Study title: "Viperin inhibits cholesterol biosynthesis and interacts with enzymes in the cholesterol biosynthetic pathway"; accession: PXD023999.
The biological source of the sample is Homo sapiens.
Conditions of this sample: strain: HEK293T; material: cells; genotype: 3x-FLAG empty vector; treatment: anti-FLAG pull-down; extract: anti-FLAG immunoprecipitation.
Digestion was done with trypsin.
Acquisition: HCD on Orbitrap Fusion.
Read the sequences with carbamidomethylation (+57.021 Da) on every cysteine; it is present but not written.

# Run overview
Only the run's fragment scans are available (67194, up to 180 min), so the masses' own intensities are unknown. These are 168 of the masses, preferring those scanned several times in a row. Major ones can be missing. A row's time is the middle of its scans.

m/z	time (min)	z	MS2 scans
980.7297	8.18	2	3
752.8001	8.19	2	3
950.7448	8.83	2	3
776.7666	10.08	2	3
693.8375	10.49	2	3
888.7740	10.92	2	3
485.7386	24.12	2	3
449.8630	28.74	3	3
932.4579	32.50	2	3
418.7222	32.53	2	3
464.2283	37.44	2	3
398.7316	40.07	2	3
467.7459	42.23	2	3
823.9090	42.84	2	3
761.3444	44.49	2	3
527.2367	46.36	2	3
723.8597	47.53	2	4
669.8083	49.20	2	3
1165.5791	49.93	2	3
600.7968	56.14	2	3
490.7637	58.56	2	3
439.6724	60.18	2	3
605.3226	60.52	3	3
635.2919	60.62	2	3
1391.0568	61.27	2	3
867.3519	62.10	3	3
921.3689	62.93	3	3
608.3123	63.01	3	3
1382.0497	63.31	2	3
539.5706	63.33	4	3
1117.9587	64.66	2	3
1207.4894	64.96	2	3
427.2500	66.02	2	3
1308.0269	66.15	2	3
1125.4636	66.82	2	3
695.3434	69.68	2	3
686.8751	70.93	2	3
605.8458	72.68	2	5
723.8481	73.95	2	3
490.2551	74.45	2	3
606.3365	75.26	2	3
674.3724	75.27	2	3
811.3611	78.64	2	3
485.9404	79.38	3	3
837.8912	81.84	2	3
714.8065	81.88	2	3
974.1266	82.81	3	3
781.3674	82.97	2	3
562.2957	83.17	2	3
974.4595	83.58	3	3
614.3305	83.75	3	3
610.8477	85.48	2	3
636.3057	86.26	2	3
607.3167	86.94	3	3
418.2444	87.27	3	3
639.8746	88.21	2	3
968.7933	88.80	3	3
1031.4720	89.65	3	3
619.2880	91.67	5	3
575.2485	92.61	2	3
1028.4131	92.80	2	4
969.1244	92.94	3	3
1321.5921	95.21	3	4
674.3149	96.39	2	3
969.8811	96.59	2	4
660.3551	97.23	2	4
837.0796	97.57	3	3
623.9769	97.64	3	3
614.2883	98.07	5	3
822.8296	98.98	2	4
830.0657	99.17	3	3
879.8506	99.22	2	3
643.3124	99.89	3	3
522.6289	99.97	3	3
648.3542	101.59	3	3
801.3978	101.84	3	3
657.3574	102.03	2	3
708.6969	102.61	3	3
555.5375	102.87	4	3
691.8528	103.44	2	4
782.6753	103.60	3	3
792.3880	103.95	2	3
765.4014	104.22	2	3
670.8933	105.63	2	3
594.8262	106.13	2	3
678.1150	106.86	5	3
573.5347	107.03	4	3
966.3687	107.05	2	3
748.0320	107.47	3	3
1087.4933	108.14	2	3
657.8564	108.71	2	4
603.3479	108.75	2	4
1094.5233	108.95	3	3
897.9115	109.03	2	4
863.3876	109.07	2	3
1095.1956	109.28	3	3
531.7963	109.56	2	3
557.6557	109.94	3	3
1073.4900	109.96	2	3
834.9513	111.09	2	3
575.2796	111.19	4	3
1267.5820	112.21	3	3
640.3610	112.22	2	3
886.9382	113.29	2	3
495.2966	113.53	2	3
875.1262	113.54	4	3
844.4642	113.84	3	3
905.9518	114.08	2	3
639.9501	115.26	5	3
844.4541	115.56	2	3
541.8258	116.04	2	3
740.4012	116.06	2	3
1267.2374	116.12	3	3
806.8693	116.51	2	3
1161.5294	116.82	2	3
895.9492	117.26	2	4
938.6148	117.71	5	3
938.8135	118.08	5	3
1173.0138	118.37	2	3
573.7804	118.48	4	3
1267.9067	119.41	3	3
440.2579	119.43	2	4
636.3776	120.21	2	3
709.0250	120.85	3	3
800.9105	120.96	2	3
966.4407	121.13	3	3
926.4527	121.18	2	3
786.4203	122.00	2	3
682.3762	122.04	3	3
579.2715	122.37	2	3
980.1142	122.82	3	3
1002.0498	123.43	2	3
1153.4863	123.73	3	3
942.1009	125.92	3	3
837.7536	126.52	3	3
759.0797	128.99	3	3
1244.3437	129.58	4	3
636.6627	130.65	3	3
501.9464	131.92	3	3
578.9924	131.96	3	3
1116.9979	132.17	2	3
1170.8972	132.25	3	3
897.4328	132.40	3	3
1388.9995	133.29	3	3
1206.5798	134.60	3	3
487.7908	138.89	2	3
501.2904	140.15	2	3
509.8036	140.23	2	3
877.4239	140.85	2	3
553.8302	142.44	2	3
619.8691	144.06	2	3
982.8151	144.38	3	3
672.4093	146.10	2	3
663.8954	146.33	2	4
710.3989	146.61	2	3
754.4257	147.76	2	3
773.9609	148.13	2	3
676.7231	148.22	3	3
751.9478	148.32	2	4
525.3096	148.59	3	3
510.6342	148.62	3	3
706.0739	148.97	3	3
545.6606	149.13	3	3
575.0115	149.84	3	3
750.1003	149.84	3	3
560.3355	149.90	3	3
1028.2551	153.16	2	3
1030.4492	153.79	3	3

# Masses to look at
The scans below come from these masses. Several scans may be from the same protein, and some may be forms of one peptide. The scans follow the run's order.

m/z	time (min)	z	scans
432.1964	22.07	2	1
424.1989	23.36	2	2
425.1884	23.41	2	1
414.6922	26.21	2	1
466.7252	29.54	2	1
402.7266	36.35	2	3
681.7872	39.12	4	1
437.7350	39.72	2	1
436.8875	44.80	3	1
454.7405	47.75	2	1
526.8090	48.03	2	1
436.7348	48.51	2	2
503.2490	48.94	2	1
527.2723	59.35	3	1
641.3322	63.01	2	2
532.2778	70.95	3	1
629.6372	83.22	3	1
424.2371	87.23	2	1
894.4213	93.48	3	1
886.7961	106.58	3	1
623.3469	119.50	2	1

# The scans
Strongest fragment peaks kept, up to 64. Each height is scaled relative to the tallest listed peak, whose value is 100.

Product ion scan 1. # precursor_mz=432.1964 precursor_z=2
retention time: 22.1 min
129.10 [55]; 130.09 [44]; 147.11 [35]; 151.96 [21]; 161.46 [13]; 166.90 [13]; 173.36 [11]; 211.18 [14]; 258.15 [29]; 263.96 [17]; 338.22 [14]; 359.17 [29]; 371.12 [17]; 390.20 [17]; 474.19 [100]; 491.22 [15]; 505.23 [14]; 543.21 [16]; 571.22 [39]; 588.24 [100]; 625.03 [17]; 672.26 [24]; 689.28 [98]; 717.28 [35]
Call: RSDDNEK, probability 98%
Protein: Adenylate kinase 2, mitochondrial (AK2, P54819)
Peak labels: y1-H2O at 129.10; y1-NH3 at 130.09; y1 at 147.11; y2-H2O at 258.15; b3 at 359.17; y3 at 390.20; b4 at 474.19; y4 at 505.23; b5-NH3 at 571.22; b5 at 588.24; a6 at 689.28; b6 at 717.28

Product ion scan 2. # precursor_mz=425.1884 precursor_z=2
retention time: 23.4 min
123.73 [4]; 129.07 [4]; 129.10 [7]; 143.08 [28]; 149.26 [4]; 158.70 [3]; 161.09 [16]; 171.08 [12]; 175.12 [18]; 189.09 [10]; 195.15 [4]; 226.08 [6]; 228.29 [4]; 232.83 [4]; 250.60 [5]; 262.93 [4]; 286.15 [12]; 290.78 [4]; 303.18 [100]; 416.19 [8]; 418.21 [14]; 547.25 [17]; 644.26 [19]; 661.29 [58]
Call: STNEDQR, probability 99%
Protein: Angiomotin (AMOT, Q4VCS5)
Peak labels: a2 at 161.09; b2-H2O at 171.08; y1 at 175.12; b2 at 189.09; y2-NH3 at 286.15; y2 at 303.18; y3 at 418.21; y4 at 547.25; y5-NH3 at 644.26; y5 at 661.29

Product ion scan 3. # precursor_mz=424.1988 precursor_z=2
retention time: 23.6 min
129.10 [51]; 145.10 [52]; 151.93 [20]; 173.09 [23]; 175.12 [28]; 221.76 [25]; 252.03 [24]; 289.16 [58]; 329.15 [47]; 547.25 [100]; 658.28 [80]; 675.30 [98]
Call: ATQEENR, probability 99%
Protein: Transforming acidic coiled-coil-containing protein 3 (TACC3, Q9Y6A5)
Peak labels: a2 at 145.10; b2 at 173.09; y1 at 175.12; y2 at 289.16; y5-H2O++ at 329.15; y4 at 547.25; y5-NH3 at 658.28; y5 at 675.30

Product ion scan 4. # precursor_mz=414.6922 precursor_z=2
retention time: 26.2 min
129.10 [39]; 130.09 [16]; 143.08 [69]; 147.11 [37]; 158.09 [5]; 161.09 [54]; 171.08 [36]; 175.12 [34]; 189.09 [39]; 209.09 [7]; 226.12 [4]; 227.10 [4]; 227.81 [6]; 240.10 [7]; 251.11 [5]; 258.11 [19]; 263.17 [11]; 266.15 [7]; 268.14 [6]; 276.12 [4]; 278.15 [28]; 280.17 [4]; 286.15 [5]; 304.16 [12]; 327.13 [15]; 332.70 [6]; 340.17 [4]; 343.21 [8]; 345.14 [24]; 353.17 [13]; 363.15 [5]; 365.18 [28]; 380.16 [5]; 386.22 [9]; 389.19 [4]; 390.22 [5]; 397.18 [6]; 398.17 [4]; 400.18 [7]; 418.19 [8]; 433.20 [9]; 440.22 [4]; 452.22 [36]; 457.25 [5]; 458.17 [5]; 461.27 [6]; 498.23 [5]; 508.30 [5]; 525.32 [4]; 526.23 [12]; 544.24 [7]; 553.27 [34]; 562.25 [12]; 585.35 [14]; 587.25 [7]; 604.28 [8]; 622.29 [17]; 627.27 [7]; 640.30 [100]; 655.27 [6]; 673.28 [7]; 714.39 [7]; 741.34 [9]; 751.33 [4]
Call: STSTSSMK, probability 99%
Protein: Microtubule-associated protein 4 (MAP4, P27816)
Peak labels: y1-H2O at 129.10; y1-NH3 at 130.09; y1 at 147.11; a2 at 161.09; b2-H2O at 171.08; b2 at 189.09; b3-H2O at 258.11; b3 at 276.12; y2 at 278.15; int(STSS) at 363.15; y3 at 365.18; y4 at 452.22; y5 at 553.27; y6-H2O at 622.29; y6 at 640.30; y7 at 741.34

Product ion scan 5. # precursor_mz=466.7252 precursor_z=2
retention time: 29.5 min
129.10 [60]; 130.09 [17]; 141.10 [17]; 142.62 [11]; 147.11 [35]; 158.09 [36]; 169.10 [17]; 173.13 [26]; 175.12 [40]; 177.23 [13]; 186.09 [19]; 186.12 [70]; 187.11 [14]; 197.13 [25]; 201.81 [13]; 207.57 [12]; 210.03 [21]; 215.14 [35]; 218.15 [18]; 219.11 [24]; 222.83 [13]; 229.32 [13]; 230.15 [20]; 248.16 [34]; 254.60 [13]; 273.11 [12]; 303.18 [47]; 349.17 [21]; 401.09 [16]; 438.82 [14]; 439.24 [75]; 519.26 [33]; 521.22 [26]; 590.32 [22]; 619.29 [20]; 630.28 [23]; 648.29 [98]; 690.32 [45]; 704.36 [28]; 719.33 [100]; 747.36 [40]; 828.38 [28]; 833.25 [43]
Call: NAVETDQR, probability 99%
Protein: Germinal-center associated nuclear protein (MCM3AP, O60318)
Peak labels: a2 at 158.09; y1 at 175.12; b2 at 186.09; y2 at 303.18; y4 at 519.26; y5 at 648.29; y6 at 747.36

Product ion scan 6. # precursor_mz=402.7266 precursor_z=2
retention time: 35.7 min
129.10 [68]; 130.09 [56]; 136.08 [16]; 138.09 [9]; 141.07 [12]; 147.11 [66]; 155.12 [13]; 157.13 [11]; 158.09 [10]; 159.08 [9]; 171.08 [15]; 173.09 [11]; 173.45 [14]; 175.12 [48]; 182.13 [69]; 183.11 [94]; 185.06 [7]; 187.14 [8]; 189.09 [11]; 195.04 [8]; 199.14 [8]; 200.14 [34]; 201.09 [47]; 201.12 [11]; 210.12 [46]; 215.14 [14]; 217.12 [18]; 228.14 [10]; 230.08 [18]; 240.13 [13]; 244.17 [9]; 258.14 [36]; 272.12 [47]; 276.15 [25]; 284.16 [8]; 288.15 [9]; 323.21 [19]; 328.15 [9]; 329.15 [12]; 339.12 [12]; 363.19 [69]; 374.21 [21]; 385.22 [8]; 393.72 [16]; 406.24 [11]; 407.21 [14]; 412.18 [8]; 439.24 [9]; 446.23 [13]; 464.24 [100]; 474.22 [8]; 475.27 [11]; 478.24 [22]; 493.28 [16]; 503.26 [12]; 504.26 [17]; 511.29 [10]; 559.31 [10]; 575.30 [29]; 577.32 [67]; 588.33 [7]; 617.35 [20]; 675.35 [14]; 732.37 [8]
Call: KESEALK, probability 50%
Protein: Catenin alpha-3 (CTNNA3, Q9UI47), if the peptide is right
Peak labels: y1-H2O at 129.10; y1-NH3 at 130.09; y1 at 147.11; b2-H2O at 240.13; b2 at 258.14; b3-NH3 at 328.15; p-H2O++ at 393.72; a4 at 446.23; b4 at 474.22

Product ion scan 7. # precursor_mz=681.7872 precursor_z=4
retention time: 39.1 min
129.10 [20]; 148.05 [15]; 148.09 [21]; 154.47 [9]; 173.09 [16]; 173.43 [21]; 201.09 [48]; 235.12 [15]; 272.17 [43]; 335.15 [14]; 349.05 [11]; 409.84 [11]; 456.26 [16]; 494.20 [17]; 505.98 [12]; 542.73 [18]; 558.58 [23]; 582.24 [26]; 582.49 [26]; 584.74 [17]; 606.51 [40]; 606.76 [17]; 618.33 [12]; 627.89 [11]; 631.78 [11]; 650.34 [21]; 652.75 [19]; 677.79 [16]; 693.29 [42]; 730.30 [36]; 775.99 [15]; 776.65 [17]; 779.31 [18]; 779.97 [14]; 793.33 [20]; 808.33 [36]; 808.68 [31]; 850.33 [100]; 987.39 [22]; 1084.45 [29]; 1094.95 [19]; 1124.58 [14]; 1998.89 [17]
Call: AETPHGAEEECKAETPHGAEEECR, probability 90%
Protein: Transforming acidic coiled-coil-containing protein 3 (TACC3, Q9Y6A5)
Peak labels: a2 at 173.09; b2 at 201.09; int(PH) at 235.12; y2 at 335.15; y8++ at 494.20; y9++ at 542.73; y14+++ at 558.58; y10-NH3++ at 584.74; y21++++ at 606.51; y21++++ isotope at 606.76; y12++ at 693.29; y19+++ at 730.30; y20+++ at 775.99; y6 at 793.33; y21+++ at 808.33; y7 at 850.33; y8 at 987.39; y9 at 1084.45; y19++ at 1094.95

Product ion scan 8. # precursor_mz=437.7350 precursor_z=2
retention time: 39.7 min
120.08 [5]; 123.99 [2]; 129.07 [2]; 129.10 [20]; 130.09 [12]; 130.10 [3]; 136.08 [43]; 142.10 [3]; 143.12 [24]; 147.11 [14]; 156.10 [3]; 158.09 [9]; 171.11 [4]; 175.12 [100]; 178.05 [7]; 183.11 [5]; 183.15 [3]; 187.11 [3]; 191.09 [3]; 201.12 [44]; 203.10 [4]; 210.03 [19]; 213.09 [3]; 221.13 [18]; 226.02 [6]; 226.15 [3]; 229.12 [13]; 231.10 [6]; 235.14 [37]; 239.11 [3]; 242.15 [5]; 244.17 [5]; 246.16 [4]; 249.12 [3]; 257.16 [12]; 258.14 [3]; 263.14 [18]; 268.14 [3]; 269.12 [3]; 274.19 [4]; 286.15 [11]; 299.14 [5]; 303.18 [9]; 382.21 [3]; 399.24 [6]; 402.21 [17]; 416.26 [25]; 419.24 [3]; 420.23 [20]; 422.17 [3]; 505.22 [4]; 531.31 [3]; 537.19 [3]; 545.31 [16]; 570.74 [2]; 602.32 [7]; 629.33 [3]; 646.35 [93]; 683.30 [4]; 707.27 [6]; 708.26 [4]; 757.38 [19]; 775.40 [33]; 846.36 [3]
Call: VETEIQR, probability 98%
Protein: Angiomotin (AMOT, Q4VCS5) (or a close relative)
Peak labels: y1-NH3 at 158.09; y1 at 175.12; a2 at 201.12; int(ET-CO) at 203.10; int(ET-H2O) at 213.09; b2 at 229.12; int(ET) at 231.10; int(IQ) at 242.15; y2-NH3 at 286.15; y2 at 303.18; y3-NH3 at 399.24; y3 at 416.26; y4 at 545.31; y5-NH3 at 629.33; y5 at 646.35; y6-H2O at 757.38; y6 at 775.40

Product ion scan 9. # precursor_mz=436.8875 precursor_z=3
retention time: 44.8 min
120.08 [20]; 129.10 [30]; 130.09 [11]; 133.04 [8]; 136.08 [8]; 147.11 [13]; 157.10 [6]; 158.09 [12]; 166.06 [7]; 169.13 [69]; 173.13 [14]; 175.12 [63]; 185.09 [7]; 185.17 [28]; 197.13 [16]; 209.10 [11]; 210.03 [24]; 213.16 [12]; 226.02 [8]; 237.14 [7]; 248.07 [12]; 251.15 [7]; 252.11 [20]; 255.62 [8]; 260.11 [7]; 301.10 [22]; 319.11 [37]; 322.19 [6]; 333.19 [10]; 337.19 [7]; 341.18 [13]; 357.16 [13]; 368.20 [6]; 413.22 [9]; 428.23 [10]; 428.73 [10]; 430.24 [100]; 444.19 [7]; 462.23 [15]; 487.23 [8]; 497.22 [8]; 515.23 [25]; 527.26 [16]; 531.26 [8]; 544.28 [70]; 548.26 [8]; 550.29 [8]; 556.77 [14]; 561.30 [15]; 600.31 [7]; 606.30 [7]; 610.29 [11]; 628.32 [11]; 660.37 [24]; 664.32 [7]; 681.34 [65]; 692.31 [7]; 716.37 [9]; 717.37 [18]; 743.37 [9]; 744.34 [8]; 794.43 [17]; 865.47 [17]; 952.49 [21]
Call: PVCSAIHNPTGR, probability 99%
Protein: Protein arginine N-methyltransferase 5 (PRMT5, O14744)
Peak labels: immonium C(cam) at 133.04; y1-NH3 at 158.09; a2 at 169.13; y1 at 175.12; b2 at 197.13; int(CS) at 248.07; int(IH) at 251.15; int(HN) at 252.11; int(VC) at 260.11; int(CSA-H2O) at 301.10; int(CSA) at 319.11; int(AIH) at 322.19; y3 at 333.19; y6++ at 341.18; b3 at 357.16; y4-NH3 at 413.22; y4 at 430.24; b4 at 444.19; a5 at 487.23; b5-H2O at 497.22; b5 at 515.23; y5-NH3 at 527.26; y5 at 544.28; y10-NH3++ at 548.26; y10++ at 556.77; y11++ at 606.30; b6 at 628.32; y6-NH3 at 664.32; y6 at 681.34; y7 at 794.43; y8 at 865.47; y9 at 952.49

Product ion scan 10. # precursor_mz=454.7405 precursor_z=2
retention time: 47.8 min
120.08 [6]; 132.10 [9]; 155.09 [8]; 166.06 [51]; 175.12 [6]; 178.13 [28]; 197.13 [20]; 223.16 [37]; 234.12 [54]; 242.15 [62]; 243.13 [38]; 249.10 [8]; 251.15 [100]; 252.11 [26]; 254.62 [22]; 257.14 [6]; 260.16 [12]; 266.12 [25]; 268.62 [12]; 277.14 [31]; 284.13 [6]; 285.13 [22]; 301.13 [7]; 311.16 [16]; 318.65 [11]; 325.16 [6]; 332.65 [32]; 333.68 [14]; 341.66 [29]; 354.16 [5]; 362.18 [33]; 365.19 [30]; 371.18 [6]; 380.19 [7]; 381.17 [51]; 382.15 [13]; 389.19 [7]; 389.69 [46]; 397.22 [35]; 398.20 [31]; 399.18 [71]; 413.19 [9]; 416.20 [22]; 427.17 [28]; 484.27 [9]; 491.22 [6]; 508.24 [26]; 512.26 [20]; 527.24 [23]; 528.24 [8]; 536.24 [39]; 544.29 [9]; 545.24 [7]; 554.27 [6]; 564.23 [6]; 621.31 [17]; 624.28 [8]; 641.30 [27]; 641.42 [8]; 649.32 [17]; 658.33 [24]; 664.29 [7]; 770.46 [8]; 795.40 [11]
Call: LHNFHQL, probability 99%
Protein: Protein arginine N-methyltransferase 5 (PRMT5, O14744)
Peak labels: immonium F at 120.08; y1 at 132.10; a2 at 223.16; y2-H2O at 242.15; y2-NH3 at 243.13; b2 at 251.15; y2 at 260.16; b5++ at 325.16; b3 at 365.19; y3-NH3 at 380.19; b6++ at 389.19; y6-NH3++ at 389.69; y3 at 397.22; y6++ at 398.20; int(HNF) at 399.18; int(FHQ) at 413.19; a4 at 484.27; b4 at 512.26; int(HNFH) at 536.24; y4 at 544.29; y5-NH3 at 641.30; b5 at 649.32; y5 at 658.33

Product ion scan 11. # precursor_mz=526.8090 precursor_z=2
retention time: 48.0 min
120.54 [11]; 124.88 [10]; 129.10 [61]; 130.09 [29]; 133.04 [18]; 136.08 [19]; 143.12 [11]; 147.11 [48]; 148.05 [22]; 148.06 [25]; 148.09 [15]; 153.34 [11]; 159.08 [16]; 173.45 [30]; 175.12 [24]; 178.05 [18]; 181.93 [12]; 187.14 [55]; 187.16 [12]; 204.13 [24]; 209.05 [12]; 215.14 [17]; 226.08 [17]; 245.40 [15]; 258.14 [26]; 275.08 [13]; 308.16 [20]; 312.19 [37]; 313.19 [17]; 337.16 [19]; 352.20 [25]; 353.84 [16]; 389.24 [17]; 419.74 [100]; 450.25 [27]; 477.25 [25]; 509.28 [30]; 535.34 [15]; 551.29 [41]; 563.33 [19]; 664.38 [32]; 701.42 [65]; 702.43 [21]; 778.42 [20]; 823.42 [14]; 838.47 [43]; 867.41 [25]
Call: TLHAQIIEK, probability 98%
Protein: Angiomotin (AMOT, Q4VCS5)
Peak labels: y1-H2O at 129.10; y1-NH3 at 130.09; y1 at 147.11; a2 at 187.14; b2 at 215.14; y2-H2O at 258.14; int(AQI) at 313.19; int(HAQ) at 337.16; b3 at 352.20; y3 at 389.24; y7++ at 419.74; int(LHAQ) at 450.25; b5 at 551.29; b6 at 664.38; y6 at 701.42; y7 at 838.47

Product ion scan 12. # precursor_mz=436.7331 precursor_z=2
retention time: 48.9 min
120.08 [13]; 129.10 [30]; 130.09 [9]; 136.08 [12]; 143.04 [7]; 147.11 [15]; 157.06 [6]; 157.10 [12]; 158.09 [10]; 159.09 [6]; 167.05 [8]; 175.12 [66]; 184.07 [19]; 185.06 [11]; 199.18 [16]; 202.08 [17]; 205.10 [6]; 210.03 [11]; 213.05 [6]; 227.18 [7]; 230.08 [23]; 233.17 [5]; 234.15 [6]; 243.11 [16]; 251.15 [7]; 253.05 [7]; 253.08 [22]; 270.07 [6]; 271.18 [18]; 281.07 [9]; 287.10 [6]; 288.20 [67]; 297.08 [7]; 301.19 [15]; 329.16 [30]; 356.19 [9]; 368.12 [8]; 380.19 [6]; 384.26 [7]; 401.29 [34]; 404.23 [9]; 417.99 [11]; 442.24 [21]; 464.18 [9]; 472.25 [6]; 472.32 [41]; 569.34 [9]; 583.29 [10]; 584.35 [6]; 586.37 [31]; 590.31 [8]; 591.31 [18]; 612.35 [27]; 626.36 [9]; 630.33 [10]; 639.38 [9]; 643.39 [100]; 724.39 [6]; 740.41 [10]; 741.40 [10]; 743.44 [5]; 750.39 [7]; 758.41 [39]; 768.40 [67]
Call: NDGNAILR, probability 99%
Protein: T-complex protein 1 subunit gamma (CCT3, P49368)
Peak labels: y1-NH3 at 158.09; y1 at 175.12; int(IL-CO) at 199.18; a2 at 202.08; b2-NH3 at 213.05; int(IL) at 227.18; b2 at 230.08; int(GNA) at 243.11; b3-NH3 at 270.07; y2-NH3 at 271.18; b3 at 287.10; y2 at 288.20; int(GNAI) at 356.19; y3-NH3 at 384.26; y3 at 401.29; y4 at 472.32; y5-NH3 at 569.34; y5 at 586.37; y6-NH3 at 626.36; y6 at 643.39; y7-H2O at 740.41; y7 at 758.41

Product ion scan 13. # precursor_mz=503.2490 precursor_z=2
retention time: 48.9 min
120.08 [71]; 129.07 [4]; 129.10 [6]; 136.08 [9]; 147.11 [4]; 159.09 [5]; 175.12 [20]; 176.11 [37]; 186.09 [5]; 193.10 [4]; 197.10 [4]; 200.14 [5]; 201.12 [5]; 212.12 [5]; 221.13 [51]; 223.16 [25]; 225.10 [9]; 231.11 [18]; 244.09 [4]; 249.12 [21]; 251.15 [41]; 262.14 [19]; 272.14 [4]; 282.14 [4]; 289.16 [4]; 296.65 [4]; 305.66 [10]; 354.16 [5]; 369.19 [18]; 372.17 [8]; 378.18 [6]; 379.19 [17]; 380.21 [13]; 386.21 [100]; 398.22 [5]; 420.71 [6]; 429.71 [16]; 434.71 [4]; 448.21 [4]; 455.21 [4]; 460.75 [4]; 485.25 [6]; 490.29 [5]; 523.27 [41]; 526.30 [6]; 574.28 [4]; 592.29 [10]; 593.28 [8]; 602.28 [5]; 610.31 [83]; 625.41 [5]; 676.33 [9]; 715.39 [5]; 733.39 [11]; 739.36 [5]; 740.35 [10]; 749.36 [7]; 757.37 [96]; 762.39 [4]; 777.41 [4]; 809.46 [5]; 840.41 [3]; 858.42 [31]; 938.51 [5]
Call: FTFSHPNR, probability 99%
Protein: Protein arginine N-methyltransferase 5 (PRMT5, O14744)
Peak labels: immonium F at 120.08; y1 at 175.12; int(SH-CO) at 197.10; a2 at 221.13; int(SH) at 225.10; b2-H2O at 231.11; b2 at 249.12; y4++ at 262.14; y2-NH3 at 272.14; y2 at 289.16; y5-H2O++ at 296.65; y5++ at 305.66; int(FSH-H2O) at 354.16; y3-NH3 at 369.19; int(FSH) at 372.17; b3-H2O at 378.18; y6++ at 379.19; y3 at 386.21; y7-H2O++ at 420.71; y7++ at 429.71; y4 at 523.27; y5-H2O at 592.29; y5-NH3 at 593.28; y5 at 610.31; y6-H2O at 739.36; y6-NH3 at 740.35; y6 at 757.37; y7-H2O at 840.41; y7 at 858.42

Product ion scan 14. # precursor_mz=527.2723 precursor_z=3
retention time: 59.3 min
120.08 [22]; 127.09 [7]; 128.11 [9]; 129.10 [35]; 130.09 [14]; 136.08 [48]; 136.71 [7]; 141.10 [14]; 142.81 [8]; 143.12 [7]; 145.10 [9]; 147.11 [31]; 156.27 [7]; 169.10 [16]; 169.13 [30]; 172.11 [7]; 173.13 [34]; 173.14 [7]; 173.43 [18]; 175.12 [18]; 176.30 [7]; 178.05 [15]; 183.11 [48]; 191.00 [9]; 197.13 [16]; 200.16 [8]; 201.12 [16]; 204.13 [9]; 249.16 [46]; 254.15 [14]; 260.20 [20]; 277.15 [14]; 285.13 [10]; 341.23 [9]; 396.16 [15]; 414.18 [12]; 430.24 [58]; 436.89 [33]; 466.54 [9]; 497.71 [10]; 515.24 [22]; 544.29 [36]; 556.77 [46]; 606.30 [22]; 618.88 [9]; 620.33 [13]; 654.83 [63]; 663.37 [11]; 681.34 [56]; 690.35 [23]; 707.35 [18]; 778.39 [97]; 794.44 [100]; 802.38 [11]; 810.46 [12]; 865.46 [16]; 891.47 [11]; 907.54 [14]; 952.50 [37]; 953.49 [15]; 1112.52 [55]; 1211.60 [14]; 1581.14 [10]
Against scan 9, this peptide measures about 271.15 Da heavier. Recurring here: scan 9's y1, y4, y5, y6, y8, y9, y10++ and y11++.
Call: VTAPVCSAIHNPTGR, probability 99%
Protein: Protein arginine N-methyltransferase 5 (PRMT5, O14744)
Peak labels: a2 at 173.13; y1 at 175.12; b2-H2O at 183.11; b2 at 201.12; b3-H2O at 254.15; y4 at 430.24; y12+++ at 436.89; y5 at 544.29; y10++ at 556.77; y11++ at 606.30; y12++ at 654.83; y6 at 681.34; y13++ at 690.35; y8 at 865.46; y9 at 952.50; y10 at 1112.52; y11 at 1211.60

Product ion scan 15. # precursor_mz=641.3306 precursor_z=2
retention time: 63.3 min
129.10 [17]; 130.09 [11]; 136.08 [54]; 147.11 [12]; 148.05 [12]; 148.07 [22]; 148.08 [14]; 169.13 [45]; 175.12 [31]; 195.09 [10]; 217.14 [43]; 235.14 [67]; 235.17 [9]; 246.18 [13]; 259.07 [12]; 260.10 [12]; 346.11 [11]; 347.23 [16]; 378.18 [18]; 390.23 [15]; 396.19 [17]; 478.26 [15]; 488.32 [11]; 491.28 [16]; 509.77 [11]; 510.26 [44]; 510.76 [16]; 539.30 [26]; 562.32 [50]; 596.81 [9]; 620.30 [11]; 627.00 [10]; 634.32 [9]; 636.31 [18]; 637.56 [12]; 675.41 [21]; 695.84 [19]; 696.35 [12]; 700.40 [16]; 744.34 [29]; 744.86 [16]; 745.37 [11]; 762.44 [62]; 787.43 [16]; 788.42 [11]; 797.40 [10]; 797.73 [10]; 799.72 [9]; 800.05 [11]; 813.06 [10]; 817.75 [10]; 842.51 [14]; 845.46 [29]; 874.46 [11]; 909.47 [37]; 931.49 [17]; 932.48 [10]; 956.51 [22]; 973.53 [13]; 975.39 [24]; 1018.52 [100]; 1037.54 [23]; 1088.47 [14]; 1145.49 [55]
Call: LMQM[+15.9949]SLATSGVK, probability 99%
Protein: Angiomotin (AMOT, Q4VCS5)
Peak labels: y1-H2O at 129.10; y1-NH3 at 130.09; y1 at 147.11; a2 at 217.14; y2 at 246.18; y4 at 390.23; y5 at 491.28; y10-H2O++ at 510.26; y10-NH3++ at 510.76; y6 at 562.32; y7 at 675.41; y8 at 762.44; y9 at 909.47; y10-CH4SO at 973.53; y10 at 1037.54

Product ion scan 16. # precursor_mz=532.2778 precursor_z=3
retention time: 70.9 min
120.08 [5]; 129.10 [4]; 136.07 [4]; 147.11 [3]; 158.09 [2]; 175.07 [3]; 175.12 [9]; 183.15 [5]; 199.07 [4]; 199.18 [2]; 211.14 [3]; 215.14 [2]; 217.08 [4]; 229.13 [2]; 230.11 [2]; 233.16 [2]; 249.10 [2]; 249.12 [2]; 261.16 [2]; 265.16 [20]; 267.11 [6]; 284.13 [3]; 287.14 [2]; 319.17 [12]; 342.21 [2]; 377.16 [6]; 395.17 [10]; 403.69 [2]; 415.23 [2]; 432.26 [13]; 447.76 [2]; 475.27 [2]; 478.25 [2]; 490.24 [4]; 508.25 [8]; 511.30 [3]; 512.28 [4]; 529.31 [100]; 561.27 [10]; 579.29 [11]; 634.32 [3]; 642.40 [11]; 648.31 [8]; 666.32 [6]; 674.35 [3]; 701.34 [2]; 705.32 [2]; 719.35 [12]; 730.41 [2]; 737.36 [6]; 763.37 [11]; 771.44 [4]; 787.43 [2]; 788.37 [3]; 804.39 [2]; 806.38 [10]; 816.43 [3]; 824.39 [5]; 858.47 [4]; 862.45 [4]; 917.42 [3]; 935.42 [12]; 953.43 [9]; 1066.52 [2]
Call: EHQLASASELPLGSR, probability 99%
Protein: Protein ZNRD2 (ZNRD2, O60232)
Peak labels: y1-NH3 at 158.09; y1 at 175.12; int(LP-CO) at 183.15; int(SE-H2O) at 199.07; int(LP) at 211.14; int(SE) at 217.08; int(ASA) at 230.11; b2-H2O at 249.10; y5++ at 265.16; b2 at 267.11; y3 at 319.17; b3-H2O at 377.16; b3 at 395.17; b8-H2O++ at 403.69; y4-NH3 at 415.23; y4 at 432.26; b4-H2O at 490.24; b4 at 508.25; y5-H2O at 511.30; y5-NH3 at 512.28; y5 at 529.31; b5 at 579.29; y6 at 642.40; b6-H2O at 648.31; b6 at 666.32; b7-H2O at 719.35; b7 at 737.36; y7 at 771.44; b8-H2O at 806.38; b8 at 824.39; y8 at 858.47; b9-H2O at 935.42; b9 at 953.43; b10 at 1066.52

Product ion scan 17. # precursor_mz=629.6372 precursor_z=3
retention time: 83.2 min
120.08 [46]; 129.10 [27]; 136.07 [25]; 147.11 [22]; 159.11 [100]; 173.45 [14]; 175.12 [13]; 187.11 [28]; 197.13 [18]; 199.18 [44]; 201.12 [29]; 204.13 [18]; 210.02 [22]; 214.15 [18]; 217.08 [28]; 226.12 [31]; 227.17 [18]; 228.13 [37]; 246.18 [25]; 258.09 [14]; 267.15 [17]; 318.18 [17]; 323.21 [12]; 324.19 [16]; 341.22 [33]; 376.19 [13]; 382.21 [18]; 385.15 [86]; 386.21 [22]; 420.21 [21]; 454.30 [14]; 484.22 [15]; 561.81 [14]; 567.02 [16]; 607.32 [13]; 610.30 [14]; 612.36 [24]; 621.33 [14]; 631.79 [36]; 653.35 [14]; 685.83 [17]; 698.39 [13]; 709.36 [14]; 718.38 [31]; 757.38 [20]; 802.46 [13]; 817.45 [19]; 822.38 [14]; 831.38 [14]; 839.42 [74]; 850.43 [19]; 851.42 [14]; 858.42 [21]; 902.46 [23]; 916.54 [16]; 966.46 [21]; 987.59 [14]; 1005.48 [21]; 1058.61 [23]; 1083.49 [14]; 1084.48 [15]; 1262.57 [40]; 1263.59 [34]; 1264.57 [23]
Against scan 13, the neutral mass is about 881.41 Da heavier. Recurring here: that scan's y1, y3, y5, y6 and y7.
Call: QLSAPQPCFTFSHPNR, probability 90%
Protein: Protein arginine N-methyltransferase 5 (PRMT5, O14744)
Peak labels: immonium F at 120.08; y1 at 175.12; a2 at 214.15; b4-H2O at 382.21; y3 at 386.21; b6-H2O at 607.32; y5 at 610.30; y10++ at 631.79; y6 at 757.38; y7 at 858.42; y8 at 1005.48; y10 at 1262.57

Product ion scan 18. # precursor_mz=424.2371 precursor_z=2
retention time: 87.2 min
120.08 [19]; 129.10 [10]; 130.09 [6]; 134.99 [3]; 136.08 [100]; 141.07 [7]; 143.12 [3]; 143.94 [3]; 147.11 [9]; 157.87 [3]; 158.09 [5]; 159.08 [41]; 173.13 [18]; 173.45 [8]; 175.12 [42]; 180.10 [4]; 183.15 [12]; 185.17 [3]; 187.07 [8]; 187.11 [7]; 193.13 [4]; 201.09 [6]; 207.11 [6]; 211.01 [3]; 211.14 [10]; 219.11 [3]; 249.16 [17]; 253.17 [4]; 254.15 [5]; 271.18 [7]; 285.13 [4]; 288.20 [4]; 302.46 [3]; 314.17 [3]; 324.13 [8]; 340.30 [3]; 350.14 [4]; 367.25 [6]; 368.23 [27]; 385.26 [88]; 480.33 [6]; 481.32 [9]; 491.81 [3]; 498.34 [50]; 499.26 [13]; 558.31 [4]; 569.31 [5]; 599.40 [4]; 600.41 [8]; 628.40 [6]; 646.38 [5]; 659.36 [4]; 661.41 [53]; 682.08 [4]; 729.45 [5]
Call: DAYLPLR, probability 98%
Protein: DNA polymerase delta catalytic subunit (POLD1, P28340)
Peak labels: immonium Y at 136.08; y1-NH3 at 158.09; a2 at 159.08; y1 at 175.12; int(LP-CO) at 183.15; b2 at 187.07; int(LP) at 211.14; y2-NH3 at 271.18; y2 at 288.20; b3 at 350.14; y3-H2O at 367.25; y3-NH3 at 368.23; y3 at 385.26; y4-H2O at 480.33; y4 at 498.34; y5 at 661.41

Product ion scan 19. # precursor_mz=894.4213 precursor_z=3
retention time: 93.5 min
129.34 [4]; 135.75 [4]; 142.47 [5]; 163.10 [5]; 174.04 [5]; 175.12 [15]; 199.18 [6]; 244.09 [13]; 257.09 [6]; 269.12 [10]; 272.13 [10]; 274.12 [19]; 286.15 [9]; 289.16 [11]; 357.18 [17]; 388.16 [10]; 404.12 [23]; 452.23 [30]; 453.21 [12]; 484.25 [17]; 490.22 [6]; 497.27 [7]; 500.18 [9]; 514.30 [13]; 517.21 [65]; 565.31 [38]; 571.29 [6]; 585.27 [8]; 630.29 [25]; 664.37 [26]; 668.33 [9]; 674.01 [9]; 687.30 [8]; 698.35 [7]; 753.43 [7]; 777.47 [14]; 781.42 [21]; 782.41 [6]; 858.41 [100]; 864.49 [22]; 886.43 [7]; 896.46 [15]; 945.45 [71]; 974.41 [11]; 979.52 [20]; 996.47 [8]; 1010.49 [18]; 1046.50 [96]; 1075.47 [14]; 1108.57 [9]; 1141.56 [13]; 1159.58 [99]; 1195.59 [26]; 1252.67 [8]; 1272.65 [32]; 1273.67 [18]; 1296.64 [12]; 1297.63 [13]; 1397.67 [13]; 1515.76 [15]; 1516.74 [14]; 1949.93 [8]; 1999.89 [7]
Call: not identified
A peptide near this m/z would explain some peaks: ICNEILTSPCSPEIR (2+), giving y1 at 175.12; b2 at 274.12; b3 at 388.16; y4 at 514.30; b4 at 517.21; b5 at 630.29; y7 at 858.41; y8 at 945.45; y9 at 1046.50; y10 at 1159.58; y13 at 1515.76

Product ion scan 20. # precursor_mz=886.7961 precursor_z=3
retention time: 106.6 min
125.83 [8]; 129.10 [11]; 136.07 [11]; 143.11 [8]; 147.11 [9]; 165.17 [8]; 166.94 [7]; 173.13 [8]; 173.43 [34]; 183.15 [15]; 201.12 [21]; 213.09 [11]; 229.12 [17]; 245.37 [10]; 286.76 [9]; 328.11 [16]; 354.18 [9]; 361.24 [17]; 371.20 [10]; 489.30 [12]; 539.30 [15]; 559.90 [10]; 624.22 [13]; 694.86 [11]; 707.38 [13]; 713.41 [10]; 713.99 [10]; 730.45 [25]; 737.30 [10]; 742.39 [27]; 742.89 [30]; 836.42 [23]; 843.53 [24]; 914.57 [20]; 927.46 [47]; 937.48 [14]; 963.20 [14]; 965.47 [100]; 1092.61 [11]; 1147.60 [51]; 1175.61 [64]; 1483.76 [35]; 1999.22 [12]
Call: DVRPAPAEEPLPDDNQAIQLQTLK, probability 99%
Protein: Ras-responsive element-binding protein 1 (RREB1, Q92766)
Peak labels: y1-H2O at 129.10; y1 at 147.11; int(PD) at 213.09; int(PDD) at 328.11; b3-NH3 at 354.18; y3 at 361.24; b3 at 371.20; y4 at 489.30; b5 at 539.30; b7 at 707.38; y6-NH3 at 713.41; y6 at 730.45; y13++ at 742.39; y13++ isotope at 742.89; b8 at 836.42; y7 at 843.53; y8 at 914.57; a9 at 937.48; b9 at 965.47; b11 at 1175.61; y13 at 1483.76

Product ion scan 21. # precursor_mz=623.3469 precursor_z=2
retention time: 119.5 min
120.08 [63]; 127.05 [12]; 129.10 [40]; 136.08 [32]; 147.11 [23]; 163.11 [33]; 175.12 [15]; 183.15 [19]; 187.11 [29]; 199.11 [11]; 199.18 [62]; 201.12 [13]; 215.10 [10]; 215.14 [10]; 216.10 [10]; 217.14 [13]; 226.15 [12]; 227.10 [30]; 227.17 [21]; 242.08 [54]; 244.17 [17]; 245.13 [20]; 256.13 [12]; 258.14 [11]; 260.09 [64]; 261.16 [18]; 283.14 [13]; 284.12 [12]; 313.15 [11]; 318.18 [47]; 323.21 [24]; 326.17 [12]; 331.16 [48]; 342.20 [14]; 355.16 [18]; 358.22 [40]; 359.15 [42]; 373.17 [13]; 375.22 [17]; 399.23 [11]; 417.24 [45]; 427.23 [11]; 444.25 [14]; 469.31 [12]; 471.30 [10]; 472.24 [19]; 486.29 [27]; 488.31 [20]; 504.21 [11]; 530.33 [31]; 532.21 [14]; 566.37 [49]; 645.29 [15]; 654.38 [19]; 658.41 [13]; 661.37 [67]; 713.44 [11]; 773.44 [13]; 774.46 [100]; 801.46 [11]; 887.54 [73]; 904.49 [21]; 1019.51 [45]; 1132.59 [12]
Call: GSDVIIMLVGNK, probability 99%
Protein: Ras-related protein Rab-6A (RAB6A, P20340) (or a close relative)
Peak labels: b2-H2O at 127.05; y1-H2O at 129.10; y1 at 147.11; b3-H2O at 242.08; b3 at 260.09; y2 at 261.16; y3 at 318.18; a4 at 331.16; int(IIM) at 358.22; b4 at 359.15; y4 at 417.24; a5 at 444.25; int(IIML) at 471.30; b5 at 472.24; y5 at 530.33; y6 at 661.37; y7 at 774.46; y8 at 887.54
Probably co-isolated: LLDMDGIIVEK (2+), giving b2 at 227.17; b3 at 342.20; y3 at 375.22; y4 at 488.31; b6 at 645.29; y6 at 658.41; y7 at 773.44; y9 at 1019.51

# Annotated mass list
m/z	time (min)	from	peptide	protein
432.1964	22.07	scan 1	RSDDNEK	AK2
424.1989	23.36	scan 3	ATQEENR	TACC3
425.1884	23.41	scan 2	STNEDQR	AMOT
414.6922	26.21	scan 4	STSTSSMK	MAP4
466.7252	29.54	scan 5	NAVETDQR	MCM3AP
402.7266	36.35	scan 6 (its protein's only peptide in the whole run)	KESEALK (only a guess)	CTNNA3, if the peptide is right (rests on one peptide)
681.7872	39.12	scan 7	AETPHGAEEECKAETPHGAEEECR	TACC3
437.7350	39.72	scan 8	VETEIQR	AMOT (or a close relative)
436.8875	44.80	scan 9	PVCSAIHNPTGR	PRMT5
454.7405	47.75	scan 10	LHNFHQL	PRMT5
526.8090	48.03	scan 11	TLHAQIIEK	AMOT
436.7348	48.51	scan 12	NDGNAILR	CCT3
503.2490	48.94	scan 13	FTFSHPNR	PRMT5
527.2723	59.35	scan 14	VTAPVCSAIHNPTGR	PRMT5
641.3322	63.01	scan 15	LMQM[+15.9949]SLATSGVK	AMOT
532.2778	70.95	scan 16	EHQLASASELPLGSR	ZNRD2
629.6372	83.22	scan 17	QLSAPQPCFTFSHPNR	PRMT5
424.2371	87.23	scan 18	DAYLPLR	POLD1
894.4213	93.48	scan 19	unassigned	-
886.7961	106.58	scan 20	DVRPAPAEEPLPDDNQAIQLQTLK	RREB1
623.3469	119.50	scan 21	GSDVIIMLVGNK	RAB6A (or a close relative)

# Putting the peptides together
- Scans 2, 8, 11 and 15: 4 peptides of Angiomotin (AMOT, Q4VCS5). These scans cover residues 178-189, 465-471, 563-569 and 750-758 of its 1084 residues. 1 of the peptides could also come from a close relative.
- Scans 3 and 7: 2 peptides of Transforming acidic coiled-coil-containing protein 3 (TACC3, Q9Y6A5). These scans cover residues 214-237 and 650-656 of its 838 residues.
- Scans 9, 10, 13, 14 and 17: 5 peptides of Protein arginine N-methyltransferase 5 (PRMT5, O14744). These scans cover residues 506-526 and 617-631 of its 637 residues.